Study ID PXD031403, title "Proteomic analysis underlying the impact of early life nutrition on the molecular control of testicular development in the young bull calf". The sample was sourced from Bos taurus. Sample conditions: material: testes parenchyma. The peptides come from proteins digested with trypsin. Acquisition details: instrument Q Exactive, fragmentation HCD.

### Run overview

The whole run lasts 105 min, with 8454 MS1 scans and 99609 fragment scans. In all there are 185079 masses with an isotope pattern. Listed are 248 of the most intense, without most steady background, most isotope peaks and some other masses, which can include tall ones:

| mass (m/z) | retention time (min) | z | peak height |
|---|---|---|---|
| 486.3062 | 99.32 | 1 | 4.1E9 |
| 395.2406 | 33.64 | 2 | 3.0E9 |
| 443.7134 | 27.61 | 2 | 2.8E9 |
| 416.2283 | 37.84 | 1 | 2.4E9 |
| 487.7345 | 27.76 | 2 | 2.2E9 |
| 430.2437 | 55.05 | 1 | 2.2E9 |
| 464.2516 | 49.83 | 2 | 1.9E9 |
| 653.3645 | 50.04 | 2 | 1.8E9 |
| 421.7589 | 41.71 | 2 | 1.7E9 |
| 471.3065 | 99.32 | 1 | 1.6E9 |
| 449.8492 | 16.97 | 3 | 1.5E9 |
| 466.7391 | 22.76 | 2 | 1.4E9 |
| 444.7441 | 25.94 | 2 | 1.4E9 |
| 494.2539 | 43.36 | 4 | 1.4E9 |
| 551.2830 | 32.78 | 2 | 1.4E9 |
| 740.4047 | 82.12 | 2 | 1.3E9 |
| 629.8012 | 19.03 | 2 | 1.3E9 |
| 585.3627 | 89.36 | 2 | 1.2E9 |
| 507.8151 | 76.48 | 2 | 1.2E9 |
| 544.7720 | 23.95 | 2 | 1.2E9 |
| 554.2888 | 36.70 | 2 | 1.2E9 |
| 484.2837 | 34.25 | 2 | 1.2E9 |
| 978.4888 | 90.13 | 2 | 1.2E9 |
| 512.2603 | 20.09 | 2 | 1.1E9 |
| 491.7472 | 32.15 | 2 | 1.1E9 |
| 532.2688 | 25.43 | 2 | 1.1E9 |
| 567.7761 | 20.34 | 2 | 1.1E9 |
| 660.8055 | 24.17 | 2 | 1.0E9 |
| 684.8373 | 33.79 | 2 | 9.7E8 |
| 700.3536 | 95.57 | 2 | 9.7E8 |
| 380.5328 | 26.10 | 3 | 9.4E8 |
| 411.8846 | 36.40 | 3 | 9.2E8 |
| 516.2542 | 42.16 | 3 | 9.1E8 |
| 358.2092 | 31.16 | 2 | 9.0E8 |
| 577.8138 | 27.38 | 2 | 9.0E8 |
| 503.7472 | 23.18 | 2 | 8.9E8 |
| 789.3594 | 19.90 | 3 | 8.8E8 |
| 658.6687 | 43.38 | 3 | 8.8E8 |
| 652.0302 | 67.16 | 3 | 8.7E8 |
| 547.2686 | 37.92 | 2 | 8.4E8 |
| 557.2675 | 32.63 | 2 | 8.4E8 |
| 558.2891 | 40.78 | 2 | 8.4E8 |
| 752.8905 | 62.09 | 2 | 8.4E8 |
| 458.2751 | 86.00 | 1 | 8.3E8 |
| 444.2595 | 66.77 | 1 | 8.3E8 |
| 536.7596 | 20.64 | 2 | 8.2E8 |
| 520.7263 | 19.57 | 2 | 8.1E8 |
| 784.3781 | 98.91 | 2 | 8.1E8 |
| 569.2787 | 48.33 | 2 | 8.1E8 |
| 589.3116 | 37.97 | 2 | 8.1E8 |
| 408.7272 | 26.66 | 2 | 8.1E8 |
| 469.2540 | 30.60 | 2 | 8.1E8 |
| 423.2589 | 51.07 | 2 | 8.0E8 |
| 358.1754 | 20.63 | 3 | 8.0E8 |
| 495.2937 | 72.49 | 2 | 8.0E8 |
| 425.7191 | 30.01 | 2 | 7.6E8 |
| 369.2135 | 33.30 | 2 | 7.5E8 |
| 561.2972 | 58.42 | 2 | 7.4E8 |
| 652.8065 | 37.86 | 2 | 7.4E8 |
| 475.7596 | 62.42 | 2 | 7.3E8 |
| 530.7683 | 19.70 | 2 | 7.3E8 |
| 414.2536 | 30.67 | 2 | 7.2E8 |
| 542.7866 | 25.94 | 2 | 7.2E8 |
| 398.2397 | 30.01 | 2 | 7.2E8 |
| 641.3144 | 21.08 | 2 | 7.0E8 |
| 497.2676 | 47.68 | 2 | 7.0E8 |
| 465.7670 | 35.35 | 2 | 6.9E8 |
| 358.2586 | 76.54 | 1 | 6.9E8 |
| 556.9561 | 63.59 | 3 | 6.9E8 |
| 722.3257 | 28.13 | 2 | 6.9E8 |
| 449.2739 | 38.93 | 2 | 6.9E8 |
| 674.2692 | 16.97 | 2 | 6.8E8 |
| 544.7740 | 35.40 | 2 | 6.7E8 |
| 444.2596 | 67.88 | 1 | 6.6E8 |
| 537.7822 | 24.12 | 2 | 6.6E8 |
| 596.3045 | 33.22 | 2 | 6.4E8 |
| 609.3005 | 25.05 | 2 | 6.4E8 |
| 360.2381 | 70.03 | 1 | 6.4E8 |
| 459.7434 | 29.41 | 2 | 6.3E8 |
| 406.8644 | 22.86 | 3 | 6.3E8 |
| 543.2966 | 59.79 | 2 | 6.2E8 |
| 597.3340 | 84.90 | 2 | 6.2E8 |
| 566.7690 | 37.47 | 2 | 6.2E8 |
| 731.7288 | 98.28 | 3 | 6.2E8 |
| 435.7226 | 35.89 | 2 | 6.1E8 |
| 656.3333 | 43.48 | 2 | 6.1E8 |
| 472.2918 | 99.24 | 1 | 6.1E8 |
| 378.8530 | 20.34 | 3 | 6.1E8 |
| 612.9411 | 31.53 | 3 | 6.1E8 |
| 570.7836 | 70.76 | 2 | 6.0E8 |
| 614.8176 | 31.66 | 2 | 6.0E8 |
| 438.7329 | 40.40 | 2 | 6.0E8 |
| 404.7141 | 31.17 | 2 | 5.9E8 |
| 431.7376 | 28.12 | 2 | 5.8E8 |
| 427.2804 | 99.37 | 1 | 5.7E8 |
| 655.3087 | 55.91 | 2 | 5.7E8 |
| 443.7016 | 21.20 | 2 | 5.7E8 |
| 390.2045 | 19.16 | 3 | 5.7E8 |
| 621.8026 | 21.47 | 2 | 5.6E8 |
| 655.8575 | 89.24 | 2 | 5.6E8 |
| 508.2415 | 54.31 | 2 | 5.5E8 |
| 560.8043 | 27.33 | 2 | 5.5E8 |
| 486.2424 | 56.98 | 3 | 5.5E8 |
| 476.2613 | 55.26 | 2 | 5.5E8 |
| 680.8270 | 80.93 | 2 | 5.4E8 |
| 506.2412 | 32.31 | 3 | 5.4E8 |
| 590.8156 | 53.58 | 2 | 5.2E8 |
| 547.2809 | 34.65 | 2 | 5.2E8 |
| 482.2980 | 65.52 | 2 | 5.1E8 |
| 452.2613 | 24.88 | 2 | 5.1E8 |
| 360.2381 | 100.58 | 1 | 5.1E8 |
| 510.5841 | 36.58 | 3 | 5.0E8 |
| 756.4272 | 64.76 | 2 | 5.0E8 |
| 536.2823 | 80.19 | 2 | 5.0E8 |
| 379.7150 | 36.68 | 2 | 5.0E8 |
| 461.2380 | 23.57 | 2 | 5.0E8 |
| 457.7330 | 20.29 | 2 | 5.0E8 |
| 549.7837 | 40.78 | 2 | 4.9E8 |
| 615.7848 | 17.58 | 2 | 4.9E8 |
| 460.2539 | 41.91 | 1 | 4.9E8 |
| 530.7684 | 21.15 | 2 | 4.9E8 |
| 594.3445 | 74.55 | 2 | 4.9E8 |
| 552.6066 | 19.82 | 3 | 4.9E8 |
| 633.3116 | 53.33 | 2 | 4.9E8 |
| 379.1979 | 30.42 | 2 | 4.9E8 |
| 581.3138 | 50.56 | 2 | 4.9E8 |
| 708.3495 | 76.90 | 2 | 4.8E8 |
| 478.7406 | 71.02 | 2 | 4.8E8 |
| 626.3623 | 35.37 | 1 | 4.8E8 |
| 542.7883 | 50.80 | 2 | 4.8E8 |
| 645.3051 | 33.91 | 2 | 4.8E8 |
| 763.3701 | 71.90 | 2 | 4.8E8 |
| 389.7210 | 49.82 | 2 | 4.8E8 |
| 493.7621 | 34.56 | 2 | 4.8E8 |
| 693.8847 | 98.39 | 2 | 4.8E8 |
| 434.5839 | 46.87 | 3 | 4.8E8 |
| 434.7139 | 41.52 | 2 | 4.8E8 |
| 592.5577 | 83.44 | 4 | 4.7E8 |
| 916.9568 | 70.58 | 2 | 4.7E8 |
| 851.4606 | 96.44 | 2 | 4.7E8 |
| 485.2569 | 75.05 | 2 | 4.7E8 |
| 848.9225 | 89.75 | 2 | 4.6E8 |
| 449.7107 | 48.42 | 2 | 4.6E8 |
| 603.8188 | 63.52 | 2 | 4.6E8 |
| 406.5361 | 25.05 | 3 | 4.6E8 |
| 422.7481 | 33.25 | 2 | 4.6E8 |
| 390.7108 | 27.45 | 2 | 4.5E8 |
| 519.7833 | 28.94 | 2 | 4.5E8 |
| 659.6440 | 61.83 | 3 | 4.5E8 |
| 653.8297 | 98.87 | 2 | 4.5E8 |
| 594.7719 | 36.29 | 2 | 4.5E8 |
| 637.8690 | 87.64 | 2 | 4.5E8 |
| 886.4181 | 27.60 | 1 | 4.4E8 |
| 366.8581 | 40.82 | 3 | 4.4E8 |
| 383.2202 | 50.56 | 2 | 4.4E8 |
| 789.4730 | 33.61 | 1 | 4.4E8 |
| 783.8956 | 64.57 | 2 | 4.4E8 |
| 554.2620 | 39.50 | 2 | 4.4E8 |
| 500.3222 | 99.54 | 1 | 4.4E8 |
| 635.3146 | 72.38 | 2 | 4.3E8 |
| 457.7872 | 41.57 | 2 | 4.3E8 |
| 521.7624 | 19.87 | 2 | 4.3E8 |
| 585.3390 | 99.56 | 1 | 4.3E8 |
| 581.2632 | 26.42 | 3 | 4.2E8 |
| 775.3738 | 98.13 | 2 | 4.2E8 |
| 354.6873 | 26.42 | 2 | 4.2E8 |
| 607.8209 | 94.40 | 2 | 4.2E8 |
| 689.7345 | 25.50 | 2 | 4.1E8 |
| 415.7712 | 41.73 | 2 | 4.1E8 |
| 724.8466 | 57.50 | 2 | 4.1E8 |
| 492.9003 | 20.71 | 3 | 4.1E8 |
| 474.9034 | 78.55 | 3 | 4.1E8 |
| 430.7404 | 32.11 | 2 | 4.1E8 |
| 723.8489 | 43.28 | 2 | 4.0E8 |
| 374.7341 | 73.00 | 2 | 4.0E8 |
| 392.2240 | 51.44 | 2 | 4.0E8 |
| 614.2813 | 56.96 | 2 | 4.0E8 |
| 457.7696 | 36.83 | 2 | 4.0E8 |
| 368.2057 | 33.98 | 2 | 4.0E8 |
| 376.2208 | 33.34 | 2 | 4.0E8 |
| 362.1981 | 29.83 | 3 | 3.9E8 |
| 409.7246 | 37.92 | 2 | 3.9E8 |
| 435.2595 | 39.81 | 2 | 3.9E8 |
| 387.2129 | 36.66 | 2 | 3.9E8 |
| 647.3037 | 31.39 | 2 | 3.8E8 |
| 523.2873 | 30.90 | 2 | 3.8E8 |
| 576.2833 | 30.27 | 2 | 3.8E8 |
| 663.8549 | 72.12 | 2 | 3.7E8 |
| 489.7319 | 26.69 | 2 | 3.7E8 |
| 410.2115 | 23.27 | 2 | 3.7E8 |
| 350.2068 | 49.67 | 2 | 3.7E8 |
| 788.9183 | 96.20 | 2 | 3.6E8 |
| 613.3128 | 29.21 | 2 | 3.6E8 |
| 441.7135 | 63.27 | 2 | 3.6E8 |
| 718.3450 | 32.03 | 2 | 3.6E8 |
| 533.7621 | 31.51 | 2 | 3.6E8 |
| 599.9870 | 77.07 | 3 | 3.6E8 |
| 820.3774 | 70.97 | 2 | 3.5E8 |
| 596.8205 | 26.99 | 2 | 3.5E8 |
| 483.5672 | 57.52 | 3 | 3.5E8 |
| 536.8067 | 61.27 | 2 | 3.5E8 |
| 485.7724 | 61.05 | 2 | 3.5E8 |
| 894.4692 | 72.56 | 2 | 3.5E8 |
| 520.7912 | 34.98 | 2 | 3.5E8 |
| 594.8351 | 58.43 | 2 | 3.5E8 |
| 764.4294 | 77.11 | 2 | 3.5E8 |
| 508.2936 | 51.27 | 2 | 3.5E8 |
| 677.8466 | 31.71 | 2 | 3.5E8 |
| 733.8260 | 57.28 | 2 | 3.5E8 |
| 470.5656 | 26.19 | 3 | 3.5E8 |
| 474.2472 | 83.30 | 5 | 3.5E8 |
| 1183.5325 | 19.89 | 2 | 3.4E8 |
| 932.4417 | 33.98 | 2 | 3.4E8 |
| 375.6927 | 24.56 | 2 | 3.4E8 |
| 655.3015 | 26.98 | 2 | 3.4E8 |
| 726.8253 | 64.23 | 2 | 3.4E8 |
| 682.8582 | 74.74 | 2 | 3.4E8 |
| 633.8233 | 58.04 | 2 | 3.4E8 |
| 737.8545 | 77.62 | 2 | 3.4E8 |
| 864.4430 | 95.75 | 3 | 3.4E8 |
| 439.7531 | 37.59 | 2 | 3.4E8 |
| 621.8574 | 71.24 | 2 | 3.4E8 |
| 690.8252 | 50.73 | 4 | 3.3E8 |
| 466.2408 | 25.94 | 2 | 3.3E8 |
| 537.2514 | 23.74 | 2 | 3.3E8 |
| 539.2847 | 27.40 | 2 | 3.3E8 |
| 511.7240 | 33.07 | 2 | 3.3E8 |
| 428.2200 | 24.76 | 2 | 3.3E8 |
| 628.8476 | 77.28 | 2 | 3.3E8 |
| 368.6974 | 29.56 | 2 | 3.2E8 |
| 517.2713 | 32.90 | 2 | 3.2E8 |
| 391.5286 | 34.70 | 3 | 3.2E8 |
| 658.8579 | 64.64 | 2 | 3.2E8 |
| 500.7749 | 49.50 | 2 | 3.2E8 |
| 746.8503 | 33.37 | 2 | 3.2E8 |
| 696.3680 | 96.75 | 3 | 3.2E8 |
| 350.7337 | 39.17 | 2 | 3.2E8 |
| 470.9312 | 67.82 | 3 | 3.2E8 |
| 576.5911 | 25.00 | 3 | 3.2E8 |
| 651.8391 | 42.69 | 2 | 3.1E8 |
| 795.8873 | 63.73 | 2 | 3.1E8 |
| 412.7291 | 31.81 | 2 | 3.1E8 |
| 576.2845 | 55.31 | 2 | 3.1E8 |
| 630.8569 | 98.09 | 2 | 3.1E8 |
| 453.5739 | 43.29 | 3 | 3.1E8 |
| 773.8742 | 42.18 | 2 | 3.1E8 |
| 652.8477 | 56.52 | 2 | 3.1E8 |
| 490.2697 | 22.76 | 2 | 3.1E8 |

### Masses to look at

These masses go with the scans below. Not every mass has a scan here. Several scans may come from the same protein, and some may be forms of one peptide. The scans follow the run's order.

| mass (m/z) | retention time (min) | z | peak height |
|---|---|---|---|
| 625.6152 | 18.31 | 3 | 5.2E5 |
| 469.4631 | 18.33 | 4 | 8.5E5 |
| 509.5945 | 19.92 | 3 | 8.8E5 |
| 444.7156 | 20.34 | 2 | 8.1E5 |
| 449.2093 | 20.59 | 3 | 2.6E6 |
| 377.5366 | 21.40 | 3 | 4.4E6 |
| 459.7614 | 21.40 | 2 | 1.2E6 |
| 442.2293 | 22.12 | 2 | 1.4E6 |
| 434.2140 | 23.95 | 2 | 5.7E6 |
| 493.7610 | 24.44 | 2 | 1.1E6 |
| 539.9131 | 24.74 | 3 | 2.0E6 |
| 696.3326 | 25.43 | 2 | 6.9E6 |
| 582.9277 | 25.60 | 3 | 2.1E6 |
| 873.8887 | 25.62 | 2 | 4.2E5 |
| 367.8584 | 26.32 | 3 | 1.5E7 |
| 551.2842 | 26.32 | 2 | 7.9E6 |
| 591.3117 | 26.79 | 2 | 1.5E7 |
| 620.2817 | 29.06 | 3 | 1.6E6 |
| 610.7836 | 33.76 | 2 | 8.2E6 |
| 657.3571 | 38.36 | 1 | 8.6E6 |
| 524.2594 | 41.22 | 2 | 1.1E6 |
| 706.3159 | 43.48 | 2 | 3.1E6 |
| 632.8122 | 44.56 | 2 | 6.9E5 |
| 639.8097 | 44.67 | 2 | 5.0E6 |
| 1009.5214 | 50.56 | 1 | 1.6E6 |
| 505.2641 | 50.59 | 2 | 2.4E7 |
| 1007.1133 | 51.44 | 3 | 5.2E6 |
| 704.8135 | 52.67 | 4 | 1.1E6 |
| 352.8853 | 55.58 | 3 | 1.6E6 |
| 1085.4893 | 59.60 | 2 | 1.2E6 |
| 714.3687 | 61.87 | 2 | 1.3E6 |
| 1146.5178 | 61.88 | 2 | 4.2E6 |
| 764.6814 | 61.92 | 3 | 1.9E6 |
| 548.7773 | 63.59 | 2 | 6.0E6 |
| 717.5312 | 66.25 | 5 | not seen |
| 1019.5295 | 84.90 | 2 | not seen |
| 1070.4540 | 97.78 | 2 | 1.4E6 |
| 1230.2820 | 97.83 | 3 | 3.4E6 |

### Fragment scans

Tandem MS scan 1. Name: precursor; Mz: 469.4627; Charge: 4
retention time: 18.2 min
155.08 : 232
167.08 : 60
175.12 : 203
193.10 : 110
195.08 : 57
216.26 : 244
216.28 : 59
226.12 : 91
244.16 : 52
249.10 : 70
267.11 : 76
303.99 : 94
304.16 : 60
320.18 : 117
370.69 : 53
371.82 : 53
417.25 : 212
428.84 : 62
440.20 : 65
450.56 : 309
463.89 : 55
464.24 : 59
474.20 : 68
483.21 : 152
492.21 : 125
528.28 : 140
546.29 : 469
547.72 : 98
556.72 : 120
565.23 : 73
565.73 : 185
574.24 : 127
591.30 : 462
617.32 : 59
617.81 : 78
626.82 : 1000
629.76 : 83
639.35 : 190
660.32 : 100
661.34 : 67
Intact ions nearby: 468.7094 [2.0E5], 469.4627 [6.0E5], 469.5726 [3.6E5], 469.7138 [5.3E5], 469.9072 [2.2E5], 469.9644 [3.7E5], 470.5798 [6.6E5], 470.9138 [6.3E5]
Leading candidate: EHSEREQSM(ox)QAELER (prob. 99%)
Peak annotations: 546.29 y4; 417.25 y3; 175.12 y1; 565.73 b9++; 483.21 b8-H2O++; 528.28 y4-H2O; 492.21 b8++; 556.72 b9-H2O++; 629.76 b10++; 267.11 b2; 249.10 b2-H2O; 304.16 y2; 617.32 y5

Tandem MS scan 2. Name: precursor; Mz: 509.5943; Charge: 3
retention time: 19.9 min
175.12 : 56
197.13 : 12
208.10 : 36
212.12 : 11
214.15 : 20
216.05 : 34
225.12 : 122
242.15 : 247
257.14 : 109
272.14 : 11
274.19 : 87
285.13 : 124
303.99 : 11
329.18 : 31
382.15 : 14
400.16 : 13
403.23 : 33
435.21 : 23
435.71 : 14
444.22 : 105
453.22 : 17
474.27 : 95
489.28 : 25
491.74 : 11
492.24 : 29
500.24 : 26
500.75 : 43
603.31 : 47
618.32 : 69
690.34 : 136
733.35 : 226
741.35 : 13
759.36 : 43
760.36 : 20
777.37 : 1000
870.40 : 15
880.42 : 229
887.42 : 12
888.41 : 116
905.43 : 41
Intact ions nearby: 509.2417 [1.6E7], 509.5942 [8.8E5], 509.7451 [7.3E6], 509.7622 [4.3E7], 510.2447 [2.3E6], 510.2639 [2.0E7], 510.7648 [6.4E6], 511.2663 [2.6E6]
Leading candidate: NVIHGSDSVESARR (prob. 60%); or other (prob. 40%)
Peak annotations: 618.32 y5; 175.12 y1; 489.28 y4

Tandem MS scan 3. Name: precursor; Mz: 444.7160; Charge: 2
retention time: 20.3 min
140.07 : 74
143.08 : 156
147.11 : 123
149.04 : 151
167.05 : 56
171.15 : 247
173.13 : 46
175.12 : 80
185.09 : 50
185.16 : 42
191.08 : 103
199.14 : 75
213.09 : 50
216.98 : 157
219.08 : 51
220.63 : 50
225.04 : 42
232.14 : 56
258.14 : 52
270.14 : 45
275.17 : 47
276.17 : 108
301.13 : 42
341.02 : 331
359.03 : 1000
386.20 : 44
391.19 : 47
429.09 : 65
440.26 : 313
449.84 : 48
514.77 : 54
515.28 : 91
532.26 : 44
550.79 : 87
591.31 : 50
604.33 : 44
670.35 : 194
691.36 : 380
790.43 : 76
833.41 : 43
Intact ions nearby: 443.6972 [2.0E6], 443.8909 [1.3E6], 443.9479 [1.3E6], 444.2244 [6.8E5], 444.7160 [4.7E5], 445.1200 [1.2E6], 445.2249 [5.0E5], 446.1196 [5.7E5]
Leading candidate: SMTEPPAR (prob. 90%)
Peak annotations: 440.26 y4; 670.35 y6; 191.08 a2; 175.12 y1; 219.08 b2; 220.63 y4++

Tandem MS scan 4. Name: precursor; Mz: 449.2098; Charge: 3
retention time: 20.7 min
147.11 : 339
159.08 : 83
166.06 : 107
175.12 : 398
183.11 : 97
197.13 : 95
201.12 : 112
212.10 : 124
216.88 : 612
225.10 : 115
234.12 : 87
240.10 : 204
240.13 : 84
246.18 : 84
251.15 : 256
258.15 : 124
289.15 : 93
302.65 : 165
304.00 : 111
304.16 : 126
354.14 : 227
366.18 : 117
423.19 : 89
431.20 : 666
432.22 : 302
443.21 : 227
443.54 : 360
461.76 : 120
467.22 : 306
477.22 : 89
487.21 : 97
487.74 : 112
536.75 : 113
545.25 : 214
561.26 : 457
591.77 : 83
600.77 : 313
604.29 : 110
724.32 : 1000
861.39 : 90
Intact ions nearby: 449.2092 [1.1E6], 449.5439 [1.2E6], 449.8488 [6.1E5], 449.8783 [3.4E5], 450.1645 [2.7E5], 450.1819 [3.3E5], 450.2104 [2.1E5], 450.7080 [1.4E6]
Leading candidate: QQDLHYEQER (prob. 99%)
Peak annotations: 724.32 y5; 431.20 y6++; 561.26 y4; 175.12 y1; 443.54 p-NH3+++; 600.77 y9-NH3++; 467.22 b4-H2O; 432.22 y3; 251.15 int. LH; 354.14 b3-H2O; 443.21 p-H2O+++; 545.25 y8++; 240.10 b2-NH3; 302.65 b5-H2O++; 304.16 y2; 366.18 int. DLH; 487.74 y7++; 604.29 b5-H2O; 861.39 y6

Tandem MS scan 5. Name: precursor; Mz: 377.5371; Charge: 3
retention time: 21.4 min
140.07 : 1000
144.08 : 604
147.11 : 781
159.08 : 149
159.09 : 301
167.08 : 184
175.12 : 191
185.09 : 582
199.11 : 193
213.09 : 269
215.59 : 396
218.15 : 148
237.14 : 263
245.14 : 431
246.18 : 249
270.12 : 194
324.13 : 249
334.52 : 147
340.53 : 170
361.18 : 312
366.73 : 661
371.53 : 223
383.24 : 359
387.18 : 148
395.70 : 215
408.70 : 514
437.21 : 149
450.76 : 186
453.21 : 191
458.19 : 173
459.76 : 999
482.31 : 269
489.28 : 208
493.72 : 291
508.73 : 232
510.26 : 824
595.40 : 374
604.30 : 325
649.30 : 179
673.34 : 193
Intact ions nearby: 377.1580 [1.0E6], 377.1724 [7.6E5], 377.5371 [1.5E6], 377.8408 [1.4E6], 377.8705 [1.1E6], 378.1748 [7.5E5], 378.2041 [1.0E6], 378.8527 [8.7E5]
Leading candidate: ET(-h2o)GEHLVHVK (prob. 45%); or E(-h2o)TGEHLVHVK (prob. 25%); or ETGE(-h2o)HLVHVK (prob. 20%)
Peak annotations, assuming the first: 459.76 y8++; 147.11 y1; 366.73 y6++; 185.09 a2; 595.40 y5; 383.24 y3; 482.31 y4; 213.09 b2; 324.13 int. GEH; 246.18 y2; 371.53 p-H2O+++; 450.76 y8-H2O++; 649.30 b6; 437.21 int. GEHL; 334.52 y9+++

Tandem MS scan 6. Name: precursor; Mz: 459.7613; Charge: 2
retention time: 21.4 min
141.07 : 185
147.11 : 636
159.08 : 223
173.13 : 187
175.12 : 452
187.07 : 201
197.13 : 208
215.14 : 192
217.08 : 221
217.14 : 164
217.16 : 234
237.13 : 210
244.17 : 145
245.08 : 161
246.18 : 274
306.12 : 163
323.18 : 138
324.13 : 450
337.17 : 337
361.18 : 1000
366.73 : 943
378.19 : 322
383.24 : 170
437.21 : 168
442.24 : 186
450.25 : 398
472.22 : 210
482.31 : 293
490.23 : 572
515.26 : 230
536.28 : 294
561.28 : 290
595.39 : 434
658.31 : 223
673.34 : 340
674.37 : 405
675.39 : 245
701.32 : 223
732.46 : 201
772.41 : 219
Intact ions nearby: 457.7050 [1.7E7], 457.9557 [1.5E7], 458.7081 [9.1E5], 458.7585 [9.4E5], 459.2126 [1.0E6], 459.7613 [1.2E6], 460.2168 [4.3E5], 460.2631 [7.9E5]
Leading candidate: GEHLVHVK (prob. 99%)
Peak annotations: 366.73 y6++; 147.11 y1; 324.13 b3; 595.39 y5; 673.34 b6; 337.17 b6++; 536.28 b5; 482.31 y4; 246.18 y2; 159.08 a2; 772.41 b7; 237.13 int. VH; 187.07 b2; 732.46 y6; 383.24 y3; 437.21 b4; 306.12 b3-H2O

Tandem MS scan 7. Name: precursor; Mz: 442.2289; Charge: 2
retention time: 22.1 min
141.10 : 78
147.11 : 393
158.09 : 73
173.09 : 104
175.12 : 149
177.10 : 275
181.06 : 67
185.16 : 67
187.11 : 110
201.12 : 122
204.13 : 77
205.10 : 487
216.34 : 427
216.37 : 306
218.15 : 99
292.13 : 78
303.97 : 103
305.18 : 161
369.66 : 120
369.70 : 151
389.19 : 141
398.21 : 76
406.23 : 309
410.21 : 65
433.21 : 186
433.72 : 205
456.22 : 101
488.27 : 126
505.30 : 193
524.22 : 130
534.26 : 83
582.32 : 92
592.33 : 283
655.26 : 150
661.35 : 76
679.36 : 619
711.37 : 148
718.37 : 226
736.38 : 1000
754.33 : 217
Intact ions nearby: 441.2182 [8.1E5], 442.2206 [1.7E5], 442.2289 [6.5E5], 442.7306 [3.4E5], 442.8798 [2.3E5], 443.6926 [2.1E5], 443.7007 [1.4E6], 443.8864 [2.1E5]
Leading candidate: none found

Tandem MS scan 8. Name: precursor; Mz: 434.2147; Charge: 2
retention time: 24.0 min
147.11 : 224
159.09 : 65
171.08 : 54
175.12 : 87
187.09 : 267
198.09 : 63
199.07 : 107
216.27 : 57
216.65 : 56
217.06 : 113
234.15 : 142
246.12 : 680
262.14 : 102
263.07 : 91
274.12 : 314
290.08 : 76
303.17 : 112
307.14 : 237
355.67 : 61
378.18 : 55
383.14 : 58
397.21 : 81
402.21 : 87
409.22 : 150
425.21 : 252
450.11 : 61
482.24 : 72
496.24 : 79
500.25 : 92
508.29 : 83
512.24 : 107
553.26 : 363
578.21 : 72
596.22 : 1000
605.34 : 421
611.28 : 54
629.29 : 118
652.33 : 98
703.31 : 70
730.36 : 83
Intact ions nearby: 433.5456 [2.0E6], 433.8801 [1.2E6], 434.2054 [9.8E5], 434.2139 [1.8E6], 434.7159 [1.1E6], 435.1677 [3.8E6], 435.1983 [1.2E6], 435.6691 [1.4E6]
Leading candidate: QSVGSFDK (prob. 99%)
Peak annotations: 553.26 y5; 425.21 p-H2O++; 147.11 y1; 199.07 b2-NH3; 262.14 y2; 652.33 y6; 496.24 y4; 703.31 b7-H2O; 198.09 b2-H2O

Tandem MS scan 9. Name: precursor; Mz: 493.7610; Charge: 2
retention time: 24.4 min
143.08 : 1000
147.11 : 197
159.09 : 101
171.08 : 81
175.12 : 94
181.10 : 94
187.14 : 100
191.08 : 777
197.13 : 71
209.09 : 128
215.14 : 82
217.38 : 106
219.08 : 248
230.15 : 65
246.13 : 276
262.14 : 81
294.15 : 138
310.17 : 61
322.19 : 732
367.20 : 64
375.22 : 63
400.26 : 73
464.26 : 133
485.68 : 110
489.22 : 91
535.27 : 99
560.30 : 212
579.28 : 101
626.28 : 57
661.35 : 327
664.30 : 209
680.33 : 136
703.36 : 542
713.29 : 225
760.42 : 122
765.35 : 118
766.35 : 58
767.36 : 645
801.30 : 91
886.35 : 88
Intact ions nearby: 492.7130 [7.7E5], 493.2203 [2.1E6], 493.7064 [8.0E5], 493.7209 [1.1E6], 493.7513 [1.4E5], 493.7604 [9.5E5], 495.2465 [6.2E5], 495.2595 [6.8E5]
Leading candidate: EPVTGQIDK (prob. 90%)
Peak annotations: 661.35 y6; 560.30 y5; 147.11 y1; 209.09 b2-H2O; 760.42 y7; 262.14 y2; 375.22 y3

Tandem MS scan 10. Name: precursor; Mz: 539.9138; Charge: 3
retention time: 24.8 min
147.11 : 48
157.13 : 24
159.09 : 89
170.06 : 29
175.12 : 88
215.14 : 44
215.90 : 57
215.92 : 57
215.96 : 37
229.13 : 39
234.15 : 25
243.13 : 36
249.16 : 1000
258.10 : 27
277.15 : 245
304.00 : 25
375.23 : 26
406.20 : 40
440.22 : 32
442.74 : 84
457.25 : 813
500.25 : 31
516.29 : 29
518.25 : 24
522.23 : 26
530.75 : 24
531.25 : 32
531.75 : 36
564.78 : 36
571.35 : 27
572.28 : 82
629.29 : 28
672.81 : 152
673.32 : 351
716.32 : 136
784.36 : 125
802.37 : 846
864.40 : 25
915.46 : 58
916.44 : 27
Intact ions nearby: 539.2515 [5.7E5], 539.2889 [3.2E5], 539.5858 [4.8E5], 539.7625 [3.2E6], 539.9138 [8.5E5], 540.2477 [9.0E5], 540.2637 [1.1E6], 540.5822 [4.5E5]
Leading candidate: WSSEEDGRPVAGGDR (prob. 85%); or other (prob. 15%)
Peak annotations: 672.81 y13++; 716.32 y14++; 159.09 W immonium; 175.12 y1; 442.74 y9++; 564.78 y11++; 500.25 y10++; 629.29 y12++
Probable co-eluting peptide: YIETDPANR, 2+, precursor 539.76. Ions: 277.15 b2; 406.20 b3; 457.25 y4; 572.28 y5; 673.32 y6; 802.37 y7; 915.46 y8

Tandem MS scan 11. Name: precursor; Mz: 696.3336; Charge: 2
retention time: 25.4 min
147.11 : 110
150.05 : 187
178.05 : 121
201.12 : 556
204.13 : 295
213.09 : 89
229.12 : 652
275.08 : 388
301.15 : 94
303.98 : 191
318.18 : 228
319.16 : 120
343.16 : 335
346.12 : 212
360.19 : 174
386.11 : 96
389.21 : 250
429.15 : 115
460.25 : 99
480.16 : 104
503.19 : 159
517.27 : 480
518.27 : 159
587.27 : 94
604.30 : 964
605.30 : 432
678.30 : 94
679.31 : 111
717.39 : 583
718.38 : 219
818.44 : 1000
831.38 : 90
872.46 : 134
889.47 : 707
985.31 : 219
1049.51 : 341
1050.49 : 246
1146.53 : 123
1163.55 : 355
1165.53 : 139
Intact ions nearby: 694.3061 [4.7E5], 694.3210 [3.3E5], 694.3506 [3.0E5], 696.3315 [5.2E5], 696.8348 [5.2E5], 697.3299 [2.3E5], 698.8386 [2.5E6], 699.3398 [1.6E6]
Leading candidate: VENC(cam)ATLSGAANGK (prob. 99%)
Peak annotations: 818.44 y9; 604.30 y7; 889.47 y10; 229.12 b2; 717.39 y8; 201.12 a2; 517.27 y6; 275.08 int. NC(cam); 1163.55 y12; 1049.51 y11; 343.16 b3; 204.13 y2; 389.21 y4; 318.18 y3; 346.12 int. NC(cam)A; 503.19 b4; 1146.53 y12-NH3; 147.11 y1; 460.25 y5; 587.27 y7-NH3; 301.15 y3-NH3

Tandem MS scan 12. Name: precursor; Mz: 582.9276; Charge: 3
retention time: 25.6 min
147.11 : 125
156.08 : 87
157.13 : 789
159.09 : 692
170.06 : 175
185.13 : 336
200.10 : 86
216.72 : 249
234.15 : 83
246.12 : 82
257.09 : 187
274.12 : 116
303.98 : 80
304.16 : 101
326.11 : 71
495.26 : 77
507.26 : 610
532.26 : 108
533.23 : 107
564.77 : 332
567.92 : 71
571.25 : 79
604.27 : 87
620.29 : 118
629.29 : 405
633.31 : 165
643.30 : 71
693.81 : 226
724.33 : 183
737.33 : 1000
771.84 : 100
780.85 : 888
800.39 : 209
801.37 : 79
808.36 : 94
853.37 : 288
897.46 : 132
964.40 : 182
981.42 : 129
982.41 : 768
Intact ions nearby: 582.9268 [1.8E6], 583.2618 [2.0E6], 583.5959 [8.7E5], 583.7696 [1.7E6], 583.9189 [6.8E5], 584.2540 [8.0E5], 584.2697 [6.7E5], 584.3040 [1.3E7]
Against scan 10, the neutral mass is about 129.04 Da heavier. Moved by the same mass, divided by the ion's charge: that scan's y1 to 304.16 (y2 here), y9++ to 507.26 (y10++ here), y10++ to 564.77 (y11++ here), y11++ to 629.29 (y12++ here), y12++ to 693.81 (y13++ here).
Leading candidate: WSSEEDGRPVAGGDRE (prob. 99%)
Peak annotations: 737.33 y14++; 780.85 y15++; 159.09 W immonium; 507.26 y10++; 629.29 y12++; 564.77 y11++; 693.81 y13++; 800.39 y8; 620.29 y12-H2O++; 274.12 b2; 533.23 y5; 304.16 y2; 771.84 y15-H2O++; 604.27 y6; 246.12 a2

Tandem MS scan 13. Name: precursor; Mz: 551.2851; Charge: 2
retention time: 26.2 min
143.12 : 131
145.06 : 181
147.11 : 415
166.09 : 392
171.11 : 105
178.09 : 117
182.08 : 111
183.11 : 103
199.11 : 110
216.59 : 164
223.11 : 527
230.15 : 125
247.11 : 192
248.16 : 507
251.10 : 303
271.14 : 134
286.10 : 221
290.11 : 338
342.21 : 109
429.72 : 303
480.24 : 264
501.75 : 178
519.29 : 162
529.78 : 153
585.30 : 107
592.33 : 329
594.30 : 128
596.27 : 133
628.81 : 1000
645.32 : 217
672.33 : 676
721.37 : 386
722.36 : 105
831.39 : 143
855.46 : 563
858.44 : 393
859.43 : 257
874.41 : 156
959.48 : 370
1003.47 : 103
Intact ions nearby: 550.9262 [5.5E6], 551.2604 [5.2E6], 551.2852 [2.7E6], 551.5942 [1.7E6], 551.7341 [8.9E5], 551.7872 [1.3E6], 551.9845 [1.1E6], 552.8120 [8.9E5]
Leading candidate: VM(ox)SIEHEIK (prob. 90%)
Peak annotations: 855.46 y7; 147.11 y1; 247.11 b2; 501.75 y8++; 519.29 p-CH4SO++; 183.11 b2-CH4SO

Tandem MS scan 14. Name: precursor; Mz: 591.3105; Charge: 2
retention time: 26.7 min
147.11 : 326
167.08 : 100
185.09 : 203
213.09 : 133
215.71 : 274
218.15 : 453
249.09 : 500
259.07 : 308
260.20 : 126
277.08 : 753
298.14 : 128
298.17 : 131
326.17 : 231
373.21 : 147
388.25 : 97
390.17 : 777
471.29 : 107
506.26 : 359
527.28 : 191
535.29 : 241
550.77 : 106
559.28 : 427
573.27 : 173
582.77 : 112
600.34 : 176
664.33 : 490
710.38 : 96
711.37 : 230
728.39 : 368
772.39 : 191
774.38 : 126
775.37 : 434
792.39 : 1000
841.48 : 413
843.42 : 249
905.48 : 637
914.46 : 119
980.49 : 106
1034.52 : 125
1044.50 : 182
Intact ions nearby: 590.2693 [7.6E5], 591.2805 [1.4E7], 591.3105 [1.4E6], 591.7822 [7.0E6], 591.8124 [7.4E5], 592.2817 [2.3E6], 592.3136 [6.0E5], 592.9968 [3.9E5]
Leading candidate: LGPAAAQEAPEK (prob. 99%)
Peak annotations: 792.39 b9-NH3; 506.26 y10++; 147.11 y1; 843.42 y8; 772.39 y7; 373.21 y3; 298.14 int. EAP; 914.46 y9

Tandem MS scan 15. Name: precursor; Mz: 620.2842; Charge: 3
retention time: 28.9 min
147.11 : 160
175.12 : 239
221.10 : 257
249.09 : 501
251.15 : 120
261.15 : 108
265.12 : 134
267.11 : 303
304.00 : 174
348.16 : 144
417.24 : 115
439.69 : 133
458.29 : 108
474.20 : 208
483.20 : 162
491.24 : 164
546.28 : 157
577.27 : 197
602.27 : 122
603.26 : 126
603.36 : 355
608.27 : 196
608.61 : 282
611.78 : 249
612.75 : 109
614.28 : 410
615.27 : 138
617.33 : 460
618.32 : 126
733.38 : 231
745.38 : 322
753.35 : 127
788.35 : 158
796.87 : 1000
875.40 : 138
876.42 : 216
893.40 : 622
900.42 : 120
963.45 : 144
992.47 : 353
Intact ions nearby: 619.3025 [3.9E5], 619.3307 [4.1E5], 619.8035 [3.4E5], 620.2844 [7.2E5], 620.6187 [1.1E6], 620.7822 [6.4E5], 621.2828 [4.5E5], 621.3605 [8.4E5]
Compared with scan 1, this peptide measures about 15.99 Da lighter. Shared peaks include scan 1's b2, y1, y3, y4 and y5.
Leading candidate: EHSEREQSMQAELER (prob. 99%)
Peak annotations: 796.87 y13++; 249.09 b2-H2O; 617.33 y5; 614.28 p-H2O+++; 745.38 y6; 267.11 b2; 175.12 y1; 876.42 y7; 483.20 b8-H2O++; 788.35 y13-NH3++; 546.28 y4; 963.45 y8; 439.69 b7-H2O++; 753.35 y12++; 602.27 y10-NH3++; 417.24 y3; 612.75 b10-H2O++
Probable co-eluting peptide: M(ox)TVC(cam)LETENK, 2+, precursor 620.78. Ions: 147.11 y1; 261.15 y2; 348.16 b3; 491.24 y4; 893.40 y7; 992.47 y8

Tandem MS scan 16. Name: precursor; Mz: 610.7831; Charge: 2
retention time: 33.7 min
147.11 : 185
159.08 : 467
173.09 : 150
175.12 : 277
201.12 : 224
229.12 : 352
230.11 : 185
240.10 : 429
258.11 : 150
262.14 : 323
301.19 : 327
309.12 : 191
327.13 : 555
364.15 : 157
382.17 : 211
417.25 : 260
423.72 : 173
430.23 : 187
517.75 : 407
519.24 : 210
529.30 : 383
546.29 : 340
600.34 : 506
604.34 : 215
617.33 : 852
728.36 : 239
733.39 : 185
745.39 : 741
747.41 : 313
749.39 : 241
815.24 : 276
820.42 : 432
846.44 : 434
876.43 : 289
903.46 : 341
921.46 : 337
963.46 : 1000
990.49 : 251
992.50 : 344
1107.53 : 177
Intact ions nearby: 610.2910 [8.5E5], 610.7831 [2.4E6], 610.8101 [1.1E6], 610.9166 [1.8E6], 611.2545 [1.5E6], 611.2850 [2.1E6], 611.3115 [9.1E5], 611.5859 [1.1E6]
Compared with scan 15, this peptide measures about 638.28 Da lighter. Recurring here: that scan's y1, y3, y4, y5, y6, y7 and y8.
Leading candidate: EQSMQAELER (prob. 99%)
Peak annotations: 963.46 y8; 617.33 y5; 745.39 y6; 327.13 b3-H2O; 240.10 b2-H2O; 546.29 y4; 876.43 y7; 175.12 y1; 417.25 y3; 728.36 y6-NH3; 230.11 a2; 258.11 b2
Probable co-eluting peptide: IDATSESALASR, 2+, precursor 610.81. Ions: 229.12 b2; 604.34 y6; 733.39 y7; 820.42 y8; 921.46 y9; 992.50 y10; 1107.53 y11

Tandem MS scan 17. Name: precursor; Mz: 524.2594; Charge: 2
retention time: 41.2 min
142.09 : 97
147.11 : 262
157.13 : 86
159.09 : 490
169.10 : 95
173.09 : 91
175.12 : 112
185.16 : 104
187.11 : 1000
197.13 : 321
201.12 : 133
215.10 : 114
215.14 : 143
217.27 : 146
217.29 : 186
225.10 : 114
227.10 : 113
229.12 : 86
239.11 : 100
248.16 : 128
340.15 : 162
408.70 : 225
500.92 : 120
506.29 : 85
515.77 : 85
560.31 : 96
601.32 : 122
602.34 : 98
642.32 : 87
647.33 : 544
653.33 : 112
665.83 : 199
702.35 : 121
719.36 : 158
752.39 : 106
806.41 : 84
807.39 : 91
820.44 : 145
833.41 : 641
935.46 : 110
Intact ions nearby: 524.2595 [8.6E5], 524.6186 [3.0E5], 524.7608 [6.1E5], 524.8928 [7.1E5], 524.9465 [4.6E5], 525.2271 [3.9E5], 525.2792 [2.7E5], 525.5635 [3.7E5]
Leading candidate: DVWSNEAVK (prob. 99%)
Peak annotations: 187.11 a2; 833.41 y7; 647.33 y6; 159.09 W immonium; 147.11 y1; 408.70 y7-NH3++; 215.10 b2; 560.31 y5

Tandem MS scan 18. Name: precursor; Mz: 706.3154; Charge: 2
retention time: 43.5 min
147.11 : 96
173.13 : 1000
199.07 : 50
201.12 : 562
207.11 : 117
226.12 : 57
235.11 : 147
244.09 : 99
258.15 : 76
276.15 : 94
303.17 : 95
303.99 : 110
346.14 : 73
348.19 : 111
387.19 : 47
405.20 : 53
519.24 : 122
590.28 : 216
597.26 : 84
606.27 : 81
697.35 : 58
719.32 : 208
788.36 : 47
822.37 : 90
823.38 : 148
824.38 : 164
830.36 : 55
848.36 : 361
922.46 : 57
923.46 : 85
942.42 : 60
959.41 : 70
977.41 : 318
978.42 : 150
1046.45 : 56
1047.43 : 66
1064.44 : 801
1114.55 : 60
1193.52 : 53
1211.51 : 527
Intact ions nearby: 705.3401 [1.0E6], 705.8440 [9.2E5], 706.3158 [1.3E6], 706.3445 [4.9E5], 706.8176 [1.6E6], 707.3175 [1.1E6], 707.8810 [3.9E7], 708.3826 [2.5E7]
Leading candidate: SLFSEEEANEEK (prob. 99%)
Peak annotations: 173.13 a2; 1064.44 y9; 201.12 b2; 1211.51 y10; 848.36 y7; 977.41 y8; 590.28 y5; 719.32 y6; 235.11 int. FS; 519.24 y4; 207.11 int. FS-CO; 348.19 b3; 244.09 int. NE; 147.11 y1; 276.15 y2; 597.26 y10-H2O++; 258.15 y2-H2O; 830.36 y7-H2O; 405.20 y3; 387.19 y3-H2O

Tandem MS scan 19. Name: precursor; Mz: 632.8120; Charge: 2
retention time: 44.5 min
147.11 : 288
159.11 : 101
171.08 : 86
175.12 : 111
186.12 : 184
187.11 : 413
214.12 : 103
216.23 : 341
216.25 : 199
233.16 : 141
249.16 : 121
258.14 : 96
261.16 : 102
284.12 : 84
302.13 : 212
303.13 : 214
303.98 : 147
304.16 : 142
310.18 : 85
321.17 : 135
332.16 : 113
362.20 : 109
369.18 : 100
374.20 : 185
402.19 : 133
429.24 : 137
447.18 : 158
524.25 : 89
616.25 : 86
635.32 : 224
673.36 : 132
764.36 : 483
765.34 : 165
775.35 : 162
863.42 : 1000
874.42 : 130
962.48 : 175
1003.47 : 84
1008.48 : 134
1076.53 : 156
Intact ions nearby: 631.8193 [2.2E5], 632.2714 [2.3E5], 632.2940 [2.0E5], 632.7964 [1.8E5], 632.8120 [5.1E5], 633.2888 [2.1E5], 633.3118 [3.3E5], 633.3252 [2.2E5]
Leading candidate: STNVVESWGGTK (prob. 99%)
Peak annotations: 863.42 y8; 764.36 y7; 147.11 y1; 635.32 y6; 303.13 b3; 1076.53 y10; 402.19 b4; 362.20 y4; 171.08 b2-H2O

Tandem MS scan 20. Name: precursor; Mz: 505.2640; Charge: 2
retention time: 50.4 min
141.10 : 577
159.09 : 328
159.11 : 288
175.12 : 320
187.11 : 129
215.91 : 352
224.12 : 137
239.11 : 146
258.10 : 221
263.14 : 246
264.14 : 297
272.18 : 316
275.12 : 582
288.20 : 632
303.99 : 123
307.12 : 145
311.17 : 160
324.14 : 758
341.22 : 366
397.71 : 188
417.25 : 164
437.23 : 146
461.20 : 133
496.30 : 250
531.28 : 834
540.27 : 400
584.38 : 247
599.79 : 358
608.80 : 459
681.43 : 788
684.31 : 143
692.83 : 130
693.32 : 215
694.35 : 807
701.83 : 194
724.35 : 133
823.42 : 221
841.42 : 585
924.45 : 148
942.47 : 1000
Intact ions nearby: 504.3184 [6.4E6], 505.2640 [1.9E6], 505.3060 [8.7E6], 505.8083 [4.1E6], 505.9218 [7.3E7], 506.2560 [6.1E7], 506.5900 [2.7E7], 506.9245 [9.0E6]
Leading candidate: SVVSFDEVK (prob. 90%)
Peak annotations: 159.11 a2; 823.42 y7; 724.35 y6; 187.11 b2

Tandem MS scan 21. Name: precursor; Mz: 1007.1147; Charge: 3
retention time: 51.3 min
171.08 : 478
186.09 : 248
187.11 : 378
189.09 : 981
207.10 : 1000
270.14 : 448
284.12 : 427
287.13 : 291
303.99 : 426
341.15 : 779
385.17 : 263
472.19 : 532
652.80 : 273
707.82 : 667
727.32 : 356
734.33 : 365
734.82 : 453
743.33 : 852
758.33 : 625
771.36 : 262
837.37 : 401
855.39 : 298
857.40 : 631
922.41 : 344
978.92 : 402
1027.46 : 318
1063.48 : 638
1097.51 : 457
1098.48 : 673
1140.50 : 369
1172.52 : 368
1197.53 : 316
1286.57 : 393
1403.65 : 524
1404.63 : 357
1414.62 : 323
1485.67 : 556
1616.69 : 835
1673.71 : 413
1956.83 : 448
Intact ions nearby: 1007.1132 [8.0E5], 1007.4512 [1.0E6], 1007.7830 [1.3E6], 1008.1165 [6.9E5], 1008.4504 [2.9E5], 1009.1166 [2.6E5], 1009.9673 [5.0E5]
Leading candidate: YTDLPHGATSENQAMGPADPASESTGQVST (prob. 90%)
Peak annotations: 207.10 y2; 189.09 y2-H2O; 743.33 b14++; 1616.69 b15; 341.15 int. GPAD; 707.82 b13++; 1063.48 y11; 1485.67 b14; 1403.65 y15; 734.82 b14-NH3++; 1956.83 b19; 284.12 int. PAD; 1673.71 b16; 978.92 b19++; 837.37 b16++; 1286.57 b12; 187.11 int. VS; 1172.52 b11; 734.33 b14-H2O++; 1414.62 b13; 1027.46 b20++; 855.39 b8; 287.13 int. TGQ; 385.17 int. PASE; 186.09 int. GQ

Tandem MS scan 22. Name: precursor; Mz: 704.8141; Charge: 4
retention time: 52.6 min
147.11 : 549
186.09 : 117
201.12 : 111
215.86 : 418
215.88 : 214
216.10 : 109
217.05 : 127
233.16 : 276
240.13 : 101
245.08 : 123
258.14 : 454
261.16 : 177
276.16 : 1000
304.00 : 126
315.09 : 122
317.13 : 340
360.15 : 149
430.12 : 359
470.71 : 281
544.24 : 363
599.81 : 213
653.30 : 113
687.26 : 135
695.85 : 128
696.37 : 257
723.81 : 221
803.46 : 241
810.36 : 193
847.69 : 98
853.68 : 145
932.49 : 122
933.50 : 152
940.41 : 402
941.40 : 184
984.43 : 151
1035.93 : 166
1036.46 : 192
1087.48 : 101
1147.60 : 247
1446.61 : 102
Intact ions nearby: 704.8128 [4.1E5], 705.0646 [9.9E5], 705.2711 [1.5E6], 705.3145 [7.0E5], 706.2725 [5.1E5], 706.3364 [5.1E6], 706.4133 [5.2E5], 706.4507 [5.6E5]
Leading candidate: MGQAGSTISNSHAQPFDFPDDHQNSK (prob. 90%)
Peak annotations: 147.11 y1; 940.41 y8; 544.24 y9++; 317.13 b3; 470.71 y8++; 723.81 y12++; 810.36 y22+++; 1036.46 b20-NH3++; 1035.93 y18++; 360.15 int. PFD; 216.10 int. AGS; 1446.61 y12; 1087.48 y9

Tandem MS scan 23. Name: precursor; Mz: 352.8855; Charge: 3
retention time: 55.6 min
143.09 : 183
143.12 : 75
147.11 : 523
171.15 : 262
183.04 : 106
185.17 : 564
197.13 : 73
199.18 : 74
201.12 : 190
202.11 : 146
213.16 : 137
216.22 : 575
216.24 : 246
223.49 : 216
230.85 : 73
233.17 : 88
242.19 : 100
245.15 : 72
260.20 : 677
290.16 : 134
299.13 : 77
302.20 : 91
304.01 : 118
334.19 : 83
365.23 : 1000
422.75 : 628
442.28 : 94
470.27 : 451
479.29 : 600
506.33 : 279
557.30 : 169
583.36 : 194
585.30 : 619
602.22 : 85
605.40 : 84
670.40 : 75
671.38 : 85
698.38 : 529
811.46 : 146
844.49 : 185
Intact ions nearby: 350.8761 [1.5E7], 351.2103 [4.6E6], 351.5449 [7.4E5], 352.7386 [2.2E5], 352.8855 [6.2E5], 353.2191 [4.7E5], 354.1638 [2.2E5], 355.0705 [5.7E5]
Leading candidate: VIDLRAELK (prob. 99%)
Peak annotations: 365.23 y6++; 260.20 y2; 422.75 y7++; 479.29 y8++; 185.17 a2; 147.11 y1; 470.27 int. LRAE; 844.49 y7; 213.16 b2; 242.19 y2-H2O

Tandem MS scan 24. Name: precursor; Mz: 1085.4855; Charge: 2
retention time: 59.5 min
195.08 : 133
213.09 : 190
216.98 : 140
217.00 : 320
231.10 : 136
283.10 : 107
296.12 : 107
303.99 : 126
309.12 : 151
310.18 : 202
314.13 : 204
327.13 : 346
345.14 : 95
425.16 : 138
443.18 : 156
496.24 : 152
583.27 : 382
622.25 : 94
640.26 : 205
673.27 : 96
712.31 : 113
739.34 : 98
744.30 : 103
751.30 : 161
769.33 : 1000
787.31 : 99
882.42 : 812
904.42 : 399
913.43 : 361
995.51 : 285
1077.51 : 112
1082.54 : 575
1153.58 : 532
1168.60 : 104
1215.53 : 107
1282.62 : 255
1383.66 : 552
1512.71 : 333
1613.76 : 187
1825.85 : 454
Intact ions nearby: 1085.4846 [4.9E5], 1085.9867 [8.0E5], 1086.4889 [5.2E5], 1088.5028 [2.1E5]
Leading candidate: ETNPDTETEASILGESGEYK (prob. 99%)
Peak annotations: 769.33 y7; 882.42 y8; 1082.54 y10; 1383.66 y13; 1153.58 y11; 1825.85 y17; 904.42 y17-H2O++; 583.27 y5; 913.43 y17++; 327.13 b3-H2O; 1512.71 y14; 995.51 y9; 1282.62 y12; 640.26 b6-H2O; 314.13 int. PDT; 310.18 y2; 213.09 b2-H2O; 1613.76 y15; 443.18 int. PDTE; 496.24 y4; 425.16 b4-NH3; 231.10 b2; 712.31 y6; 296.12 int. PDT-H2O; 787.31 b7; 673.27 int. PDTETE; 345.14 b3

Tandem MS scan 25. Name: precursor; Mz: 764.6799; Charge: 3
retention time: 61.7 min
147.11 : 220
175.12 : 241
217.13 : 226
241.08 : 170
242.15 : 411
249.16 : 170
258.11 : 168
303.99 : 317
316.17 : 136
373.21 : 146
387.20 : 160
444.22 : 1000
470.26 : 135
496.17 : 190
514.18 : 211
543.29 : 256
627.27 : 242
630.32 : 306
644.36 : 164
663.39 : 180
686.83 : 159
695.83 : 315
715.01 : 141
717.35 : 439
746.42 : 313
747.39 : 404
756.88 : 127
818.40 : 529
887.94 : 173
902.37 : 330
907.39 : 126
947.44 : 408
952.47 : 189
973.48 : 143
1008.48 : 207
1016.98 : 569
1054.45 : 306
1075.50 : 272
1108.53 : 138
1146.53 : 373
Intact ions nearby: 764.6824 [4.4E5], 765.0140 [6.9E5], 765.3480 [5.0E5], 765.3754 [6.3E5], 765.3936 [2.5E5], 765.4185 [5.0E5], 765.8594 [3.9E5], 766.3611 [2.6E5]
Leading candidate: EEGSELEQPFAQETSSVGPDR (prob. 99%)
Peak annotations: 444.22 y4; 818.40 y8; 717.35 y7; 947.44 y9; 1146.53 y11; 902.37 b8; 695.83 y13++; 630.32 y6; 1075.50 y10; 543.29 y5; 627.27 b6-H2O; 175.12 y1; 514.18 b5-H2O; 1008.48 y19-H2O++; 241.08 b2-H2O; 258.11 int. EQ; 387.20 y3; 686.83 y13-H2O++; 316.17 int. PFA

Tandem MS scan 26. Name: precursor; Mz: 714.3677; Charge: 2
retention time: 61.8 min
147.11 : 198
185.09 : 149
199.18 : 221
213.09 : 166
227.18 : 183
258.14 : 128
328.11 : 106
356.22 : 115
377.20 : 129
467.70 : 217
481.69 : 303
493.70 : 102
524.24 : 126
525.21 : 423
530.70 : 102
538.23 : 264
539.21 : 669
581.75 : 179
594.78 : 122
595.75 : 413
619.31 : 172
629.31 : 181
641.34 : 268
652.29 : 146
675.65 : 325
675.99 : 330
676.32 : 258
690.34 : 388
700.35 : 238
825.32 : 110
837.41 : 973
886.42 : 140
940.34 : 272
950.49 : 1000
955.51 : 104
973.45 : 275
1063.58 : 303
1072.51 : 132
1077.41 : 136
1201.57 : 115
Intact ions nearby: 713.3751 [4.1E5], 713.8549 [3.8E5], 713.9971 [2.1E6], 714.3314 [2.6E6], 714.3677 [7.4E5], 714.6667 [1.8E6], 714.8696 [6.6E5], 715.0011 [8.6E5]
Leading candidate: LLEVSGEPANGWR (prob. 90%)
Peak annotations: 973.45 y9; 700.35 y6; 199.18 a2; 227.18 b2; 886.42 y8; 1072.51 y10; 356.22 b3; 1201.57 y11
Probable co-eluting peptide: DPDDHTVC(cam)HLLFANQTEK, 3+, precursor 714.00. Ions: 147.11 y1; 213.09 b2; 328.11 b3; 377.20 y3; 619.31 y5; 690.34 y6; 837.41 y7; 940.34 b8; 950.49 y8; 1063.58 y9; 1077.41 b9

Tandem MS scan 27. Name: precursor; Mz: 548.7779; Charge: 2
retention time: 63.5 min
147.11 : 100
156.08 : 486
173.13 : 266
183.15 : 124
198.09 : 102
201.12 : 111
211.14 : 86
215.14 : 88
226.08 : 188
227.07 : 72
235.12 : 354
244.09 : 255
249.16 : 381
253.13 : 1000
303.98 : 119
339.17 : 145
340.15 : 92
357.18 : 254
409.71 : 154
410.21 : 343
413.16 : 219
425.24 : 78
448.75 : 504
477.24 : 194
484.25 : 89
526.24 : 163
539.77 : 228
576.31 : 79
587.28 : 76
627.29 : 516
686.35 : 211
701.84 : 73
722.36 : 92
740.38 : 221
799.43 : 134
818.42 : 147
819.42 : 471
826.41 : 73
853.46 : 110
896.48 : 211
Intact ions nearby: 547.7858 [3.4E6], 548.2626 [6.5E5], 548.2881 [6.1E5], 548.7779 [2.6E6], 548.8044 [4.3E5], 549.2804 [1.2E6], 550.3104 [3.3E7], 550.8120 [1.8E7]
Leading candidate: QDLLTLC(cam)PH (prob. 99%)
Peak annotations: 253.13 y2; 627.29 y5; 156.08 y1; 235.12 y2-H2O; 244.09 b2; 357.18 b3; 539.77 p-H2O++; 740.38 y6; 413.16 y3; 226.08 b2-H2O; 526.24 y4; 339.17 b3-H2O; 853.46 y7; 340.15 b3-NH3; 215.14 int. LT; 826.41 b7-H2O; 227.07 b2-NH3

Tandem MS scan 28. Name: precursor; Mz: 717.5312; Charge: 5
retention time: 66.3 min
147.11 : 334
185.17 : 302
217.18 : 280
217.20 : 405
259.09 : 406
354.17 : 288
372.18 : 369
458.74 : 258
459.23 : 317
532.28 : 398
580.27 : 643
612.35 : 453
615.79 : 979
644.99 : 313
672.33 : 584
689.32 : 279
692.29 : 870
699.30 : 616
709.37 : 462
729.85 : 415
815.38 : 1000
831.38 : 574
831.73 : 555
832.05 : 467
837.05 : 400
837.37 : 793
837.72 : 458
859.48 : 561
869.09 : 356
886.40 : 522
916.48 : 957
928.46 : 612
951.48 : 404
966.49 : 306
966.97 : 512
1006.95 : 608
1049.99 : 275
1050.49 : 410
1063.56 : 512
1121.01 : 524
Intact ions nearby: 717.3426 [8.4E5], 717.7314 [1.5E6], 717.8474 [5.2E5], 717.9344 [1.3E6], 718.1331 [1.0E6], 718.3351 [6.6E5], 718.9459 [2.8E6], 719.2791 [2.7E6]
Leading candidate: KLAEEEDLFDSAHPEEGDLDLANESTAHAQSSK (prob. 90%)
Peak annotations: 815.38 b7; 615.79 y12++; 837.37 y24+++ isotope; 580.27 y11++; 928.46 b8; 1006.95 b18++; 672.33 y13++; 1121.01 b20++; 729.85 y14++; 1050.49 y20++ isotope; 837.05 y24+++; 147.11 y1; 1049.99 y20++

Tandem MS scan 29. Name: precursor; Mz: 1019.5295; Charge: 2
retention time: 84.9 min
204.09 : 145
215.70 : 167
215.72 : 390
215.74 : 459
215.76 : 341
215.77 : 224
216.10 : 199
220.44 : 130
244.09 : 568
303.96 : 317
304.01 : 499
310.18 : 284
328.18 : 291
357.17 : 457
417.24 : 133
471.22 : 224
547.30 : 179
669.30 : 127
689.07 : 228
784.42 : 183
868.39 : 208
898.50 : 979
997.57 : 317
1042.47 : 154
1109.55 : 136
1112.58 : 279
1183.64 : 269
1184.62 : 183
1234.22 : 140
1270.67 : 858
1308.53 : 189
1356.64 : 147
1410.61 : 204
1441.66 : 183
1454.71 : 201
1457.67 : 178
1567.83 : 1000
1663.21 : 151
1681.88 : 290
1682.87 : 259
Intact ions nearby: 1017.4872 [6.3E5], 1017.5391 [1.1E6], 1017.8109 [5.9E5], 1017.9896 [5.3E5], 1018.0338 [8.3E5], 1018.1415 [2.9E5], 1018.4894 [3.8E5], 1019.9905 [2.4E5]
Leading candidate: NEINPSLSADVPEVGVLER (prob. 99%)
Peak annotations: 1567.83 y15; 898.50 y8; 1270.67 y12; 244.09 b2; 357.17 b3; 997.57 y9; 1681.88 y16; 1112.58 y10; 1183.64 y11; 471.22 b4; 216.10 a2; 784.42 y15++; 417.24 y3

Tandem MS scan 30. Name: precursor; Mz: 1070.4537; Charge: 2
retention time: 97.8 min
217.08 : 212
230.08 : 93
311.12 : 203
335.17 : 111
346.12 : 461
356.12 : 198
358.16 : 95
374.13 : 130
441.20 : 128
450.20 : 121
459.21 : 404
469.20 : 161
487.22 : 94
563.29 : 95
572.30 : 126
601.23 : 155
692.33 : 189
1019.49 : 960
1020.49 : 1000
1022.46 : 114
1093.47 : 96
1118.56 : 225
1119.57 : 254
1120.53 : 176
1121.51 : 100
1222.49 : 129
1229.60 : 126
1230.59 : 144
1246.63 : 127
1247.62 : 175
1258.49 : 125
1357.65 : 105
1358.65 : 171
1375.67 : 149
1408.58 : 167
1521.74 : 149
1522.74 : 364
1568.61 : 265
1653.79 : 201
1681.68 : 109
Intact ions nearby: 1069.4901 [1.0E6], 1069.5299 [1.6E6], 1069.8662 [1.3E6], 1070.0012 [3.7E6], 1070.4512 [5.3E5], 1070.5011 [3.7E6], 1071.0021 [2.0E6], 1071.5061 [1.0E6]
Leading candidate: TDELLC(cam)WEDSSGHWLYE (prob. 99%)
Peak annotations: 346.12 b3; 459.21 b4; 1568.61 y12; 217.08 b2; 311.12 y2; 1408.58 y11; 1222.49 y10; 441.20 b4-H2O; 572.30 b5; 1681.68 y13; 1093.47 y9; 358.16 int. DEL

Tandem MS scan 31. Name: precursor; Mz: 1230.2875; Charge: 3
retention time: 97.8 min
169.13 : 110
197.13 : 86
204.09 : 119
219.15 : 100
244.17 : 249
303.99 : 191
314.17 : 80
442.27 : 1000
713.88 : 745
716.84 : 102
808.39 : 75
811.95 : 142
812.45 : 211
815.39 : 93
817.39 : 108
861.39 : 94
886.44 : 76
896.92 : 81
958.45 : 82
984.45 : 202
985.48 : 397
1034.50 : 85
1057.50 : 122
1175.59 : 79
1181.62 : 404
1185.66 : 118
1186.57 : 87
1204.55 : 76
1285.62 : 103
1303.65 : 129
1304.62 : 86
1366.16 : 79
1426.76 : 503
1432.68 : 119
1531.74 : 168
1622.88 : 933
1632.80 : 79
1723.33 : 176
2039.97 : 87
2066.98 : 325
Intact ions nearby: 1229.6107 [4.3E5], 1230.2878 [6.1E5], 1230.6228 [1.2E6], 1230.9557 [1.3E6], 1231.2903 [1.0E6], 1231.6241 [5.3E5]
Leading candidate: FVPREEGPYEVEVTYDGVPVPGSPFSLEAVPPTK (prob. 90%)
Peak annotations: 442.27 y4; 1622.88 y16; 713.88 y14++; 1426.76 y14; 2066.98 b18; 812.45 y16++ isotope; 984.45 b17++; 1531.74 b13; 811.95 y16++; 1303.65 b11; 1057.50 b9-H2O; 1432.68 b12; 1185.66 y11; 169.13 int. VP-CO; 1285.62 b11-H2O; 716.84 b12++; 219.15 a2; 815.39 b7; 1186.57 b10-H2O; 197.13 int. VP; 314.17 int. LEA; 1632.80 b14; 1366.16 b25-NH3++; 1204.55 b10; 808.39 b14-NH3++

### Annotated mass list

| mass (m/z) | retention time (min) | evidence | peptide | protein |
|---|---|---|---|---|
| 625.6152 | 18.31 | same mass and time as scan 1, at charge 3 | EHSEREQSM(ox)QAELER | SAFB |
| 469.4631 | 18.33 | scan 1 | EHSEREQSM(ox)QAELER | SAFB |
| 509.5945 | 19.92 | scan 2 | NVIHGSDSVESARR (uncertain) | NME3, if the peptide is right |
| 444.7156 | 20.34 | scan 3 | SMTEPPAR | UBXN7 |
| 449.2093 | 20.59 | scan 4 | QQDLHYEQER | a variant or close relative of SAFB |
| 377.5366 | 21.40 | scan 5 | ET(-h2o)GEHLVHVK (site uncertain) | FLNA |
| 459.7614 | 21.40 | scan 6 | GEHLVHVK | FLNA |
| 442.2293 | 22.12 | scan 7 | unknown | - |
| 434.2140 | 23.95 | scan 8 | QSVGSFDK | a variant or close relative of SAFB |
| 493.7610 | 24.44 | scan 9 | EPVTGQIDK | RBBP6 |
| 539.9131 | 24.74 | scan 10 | WSSEEDGRPVAGGDR | INSL3 |
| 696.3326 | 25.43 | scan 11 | VENC(cam)ATLSGAANGK | CLEC3B |
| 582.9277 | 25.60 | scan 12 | WSSEEDGRPVAGGDRE | INSL3 |
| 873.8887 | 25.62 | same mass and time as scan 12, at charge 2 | WSSEEDGRPVAGGDRE | INSL3 |
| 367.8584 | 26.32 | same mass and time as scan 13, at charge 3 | VM(ox)SIEHEIK | STAT1 |
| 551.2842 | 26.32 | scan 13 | VM(ox)SIEHEIK | STAT1 |
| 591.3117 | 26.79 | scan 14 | LGPAAAQEAPEK | INSL3 |
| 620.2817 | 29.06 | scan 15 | EHSEREQSMQAELER | SAFB |
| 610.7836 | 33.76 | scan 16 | EQSMQAELER | SAFB |
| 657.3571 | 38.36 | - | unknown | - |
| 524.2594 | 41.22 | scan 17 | DVWSNEAVK | UBXN7 |
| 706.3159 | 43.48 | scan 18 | SLFSEEEANEEK | SRA1 |
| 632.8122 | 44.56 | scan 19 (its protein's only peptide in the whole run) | STNVVESWGGTK | ELAPOR2 (rests on one peptide) |
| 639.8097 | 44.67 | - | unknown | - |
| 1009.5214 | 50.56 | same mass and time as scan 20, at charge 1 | SVVSFDEVK | SAFB |
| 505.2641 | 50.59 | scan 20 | SVVSFDEVK | SAFB |
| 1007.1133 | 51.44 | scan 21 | YTDLPHGATSENQAMGPADPASESTGQVST | DCTPP1 |
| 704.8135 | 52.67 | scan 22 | MGQAGSTISNSHAQPFDFPDDHQNSK | GJA1 |
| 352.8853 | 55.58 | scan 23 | VIDLRAELK | SAFB |
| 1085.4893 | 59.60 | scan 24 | ETNPDTETEASILGESGEYK | PTRH2 |
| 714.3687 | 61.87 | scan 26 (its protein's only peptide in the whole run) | LLEVSGEPANGWR | NRADD (rests on one peptide) |
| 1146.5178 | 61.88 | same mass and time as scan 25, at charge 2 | EEGSELEQPFAQETSSVGPDR | SAFB |
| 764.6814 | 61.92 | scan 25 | EEGSELEQPFAQETSSVGPDR | SAFB |
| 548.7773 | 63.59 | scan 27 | QDLLTLC(cam)PH | INSL3 |
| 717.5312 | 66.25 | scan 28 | KLAEEEDLFDSAHPEEGDLDLANESTAHAQSSK | SAFB |
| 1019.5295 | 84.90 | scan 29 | NEINPSLSADVPEVGVLER | ETNK2 |
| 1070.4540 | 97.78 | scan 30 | TDELLC(cam)WEDSSGHWLYE | NME3 |
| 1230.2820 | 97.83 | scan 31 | FVPREEGPYEVEVTYDGVPVPGSPFSLEAVPPTK | FLNA |

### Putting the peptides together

- Scans 1, 4, 8, 15, 16, 20, 23, 25 and 28: 8 peptides of Scaffold attachment factor B (SAFB, A0AAF6DM79) or of its close relatives.
- Scans 3 and 17: 2 peptides of UBX domain-containing protein 7 (UBXN7, F1MUA8). These scans cover residues 137-145 and 316-323 of its 440 residues.
- Scans 5, 6 and 31: 3 peptides of Filamin A (FLNA, F1N169). These scans cover residues 1033-1066 and 2015-2024 of its 2647 residues.
- Scans 10, 12, 14 and 27: 4 peptides of Insulin-like 3 (INSL3, O77801). These scans cover residues 21-32, 51-66 and 124-132 of its 132 residues.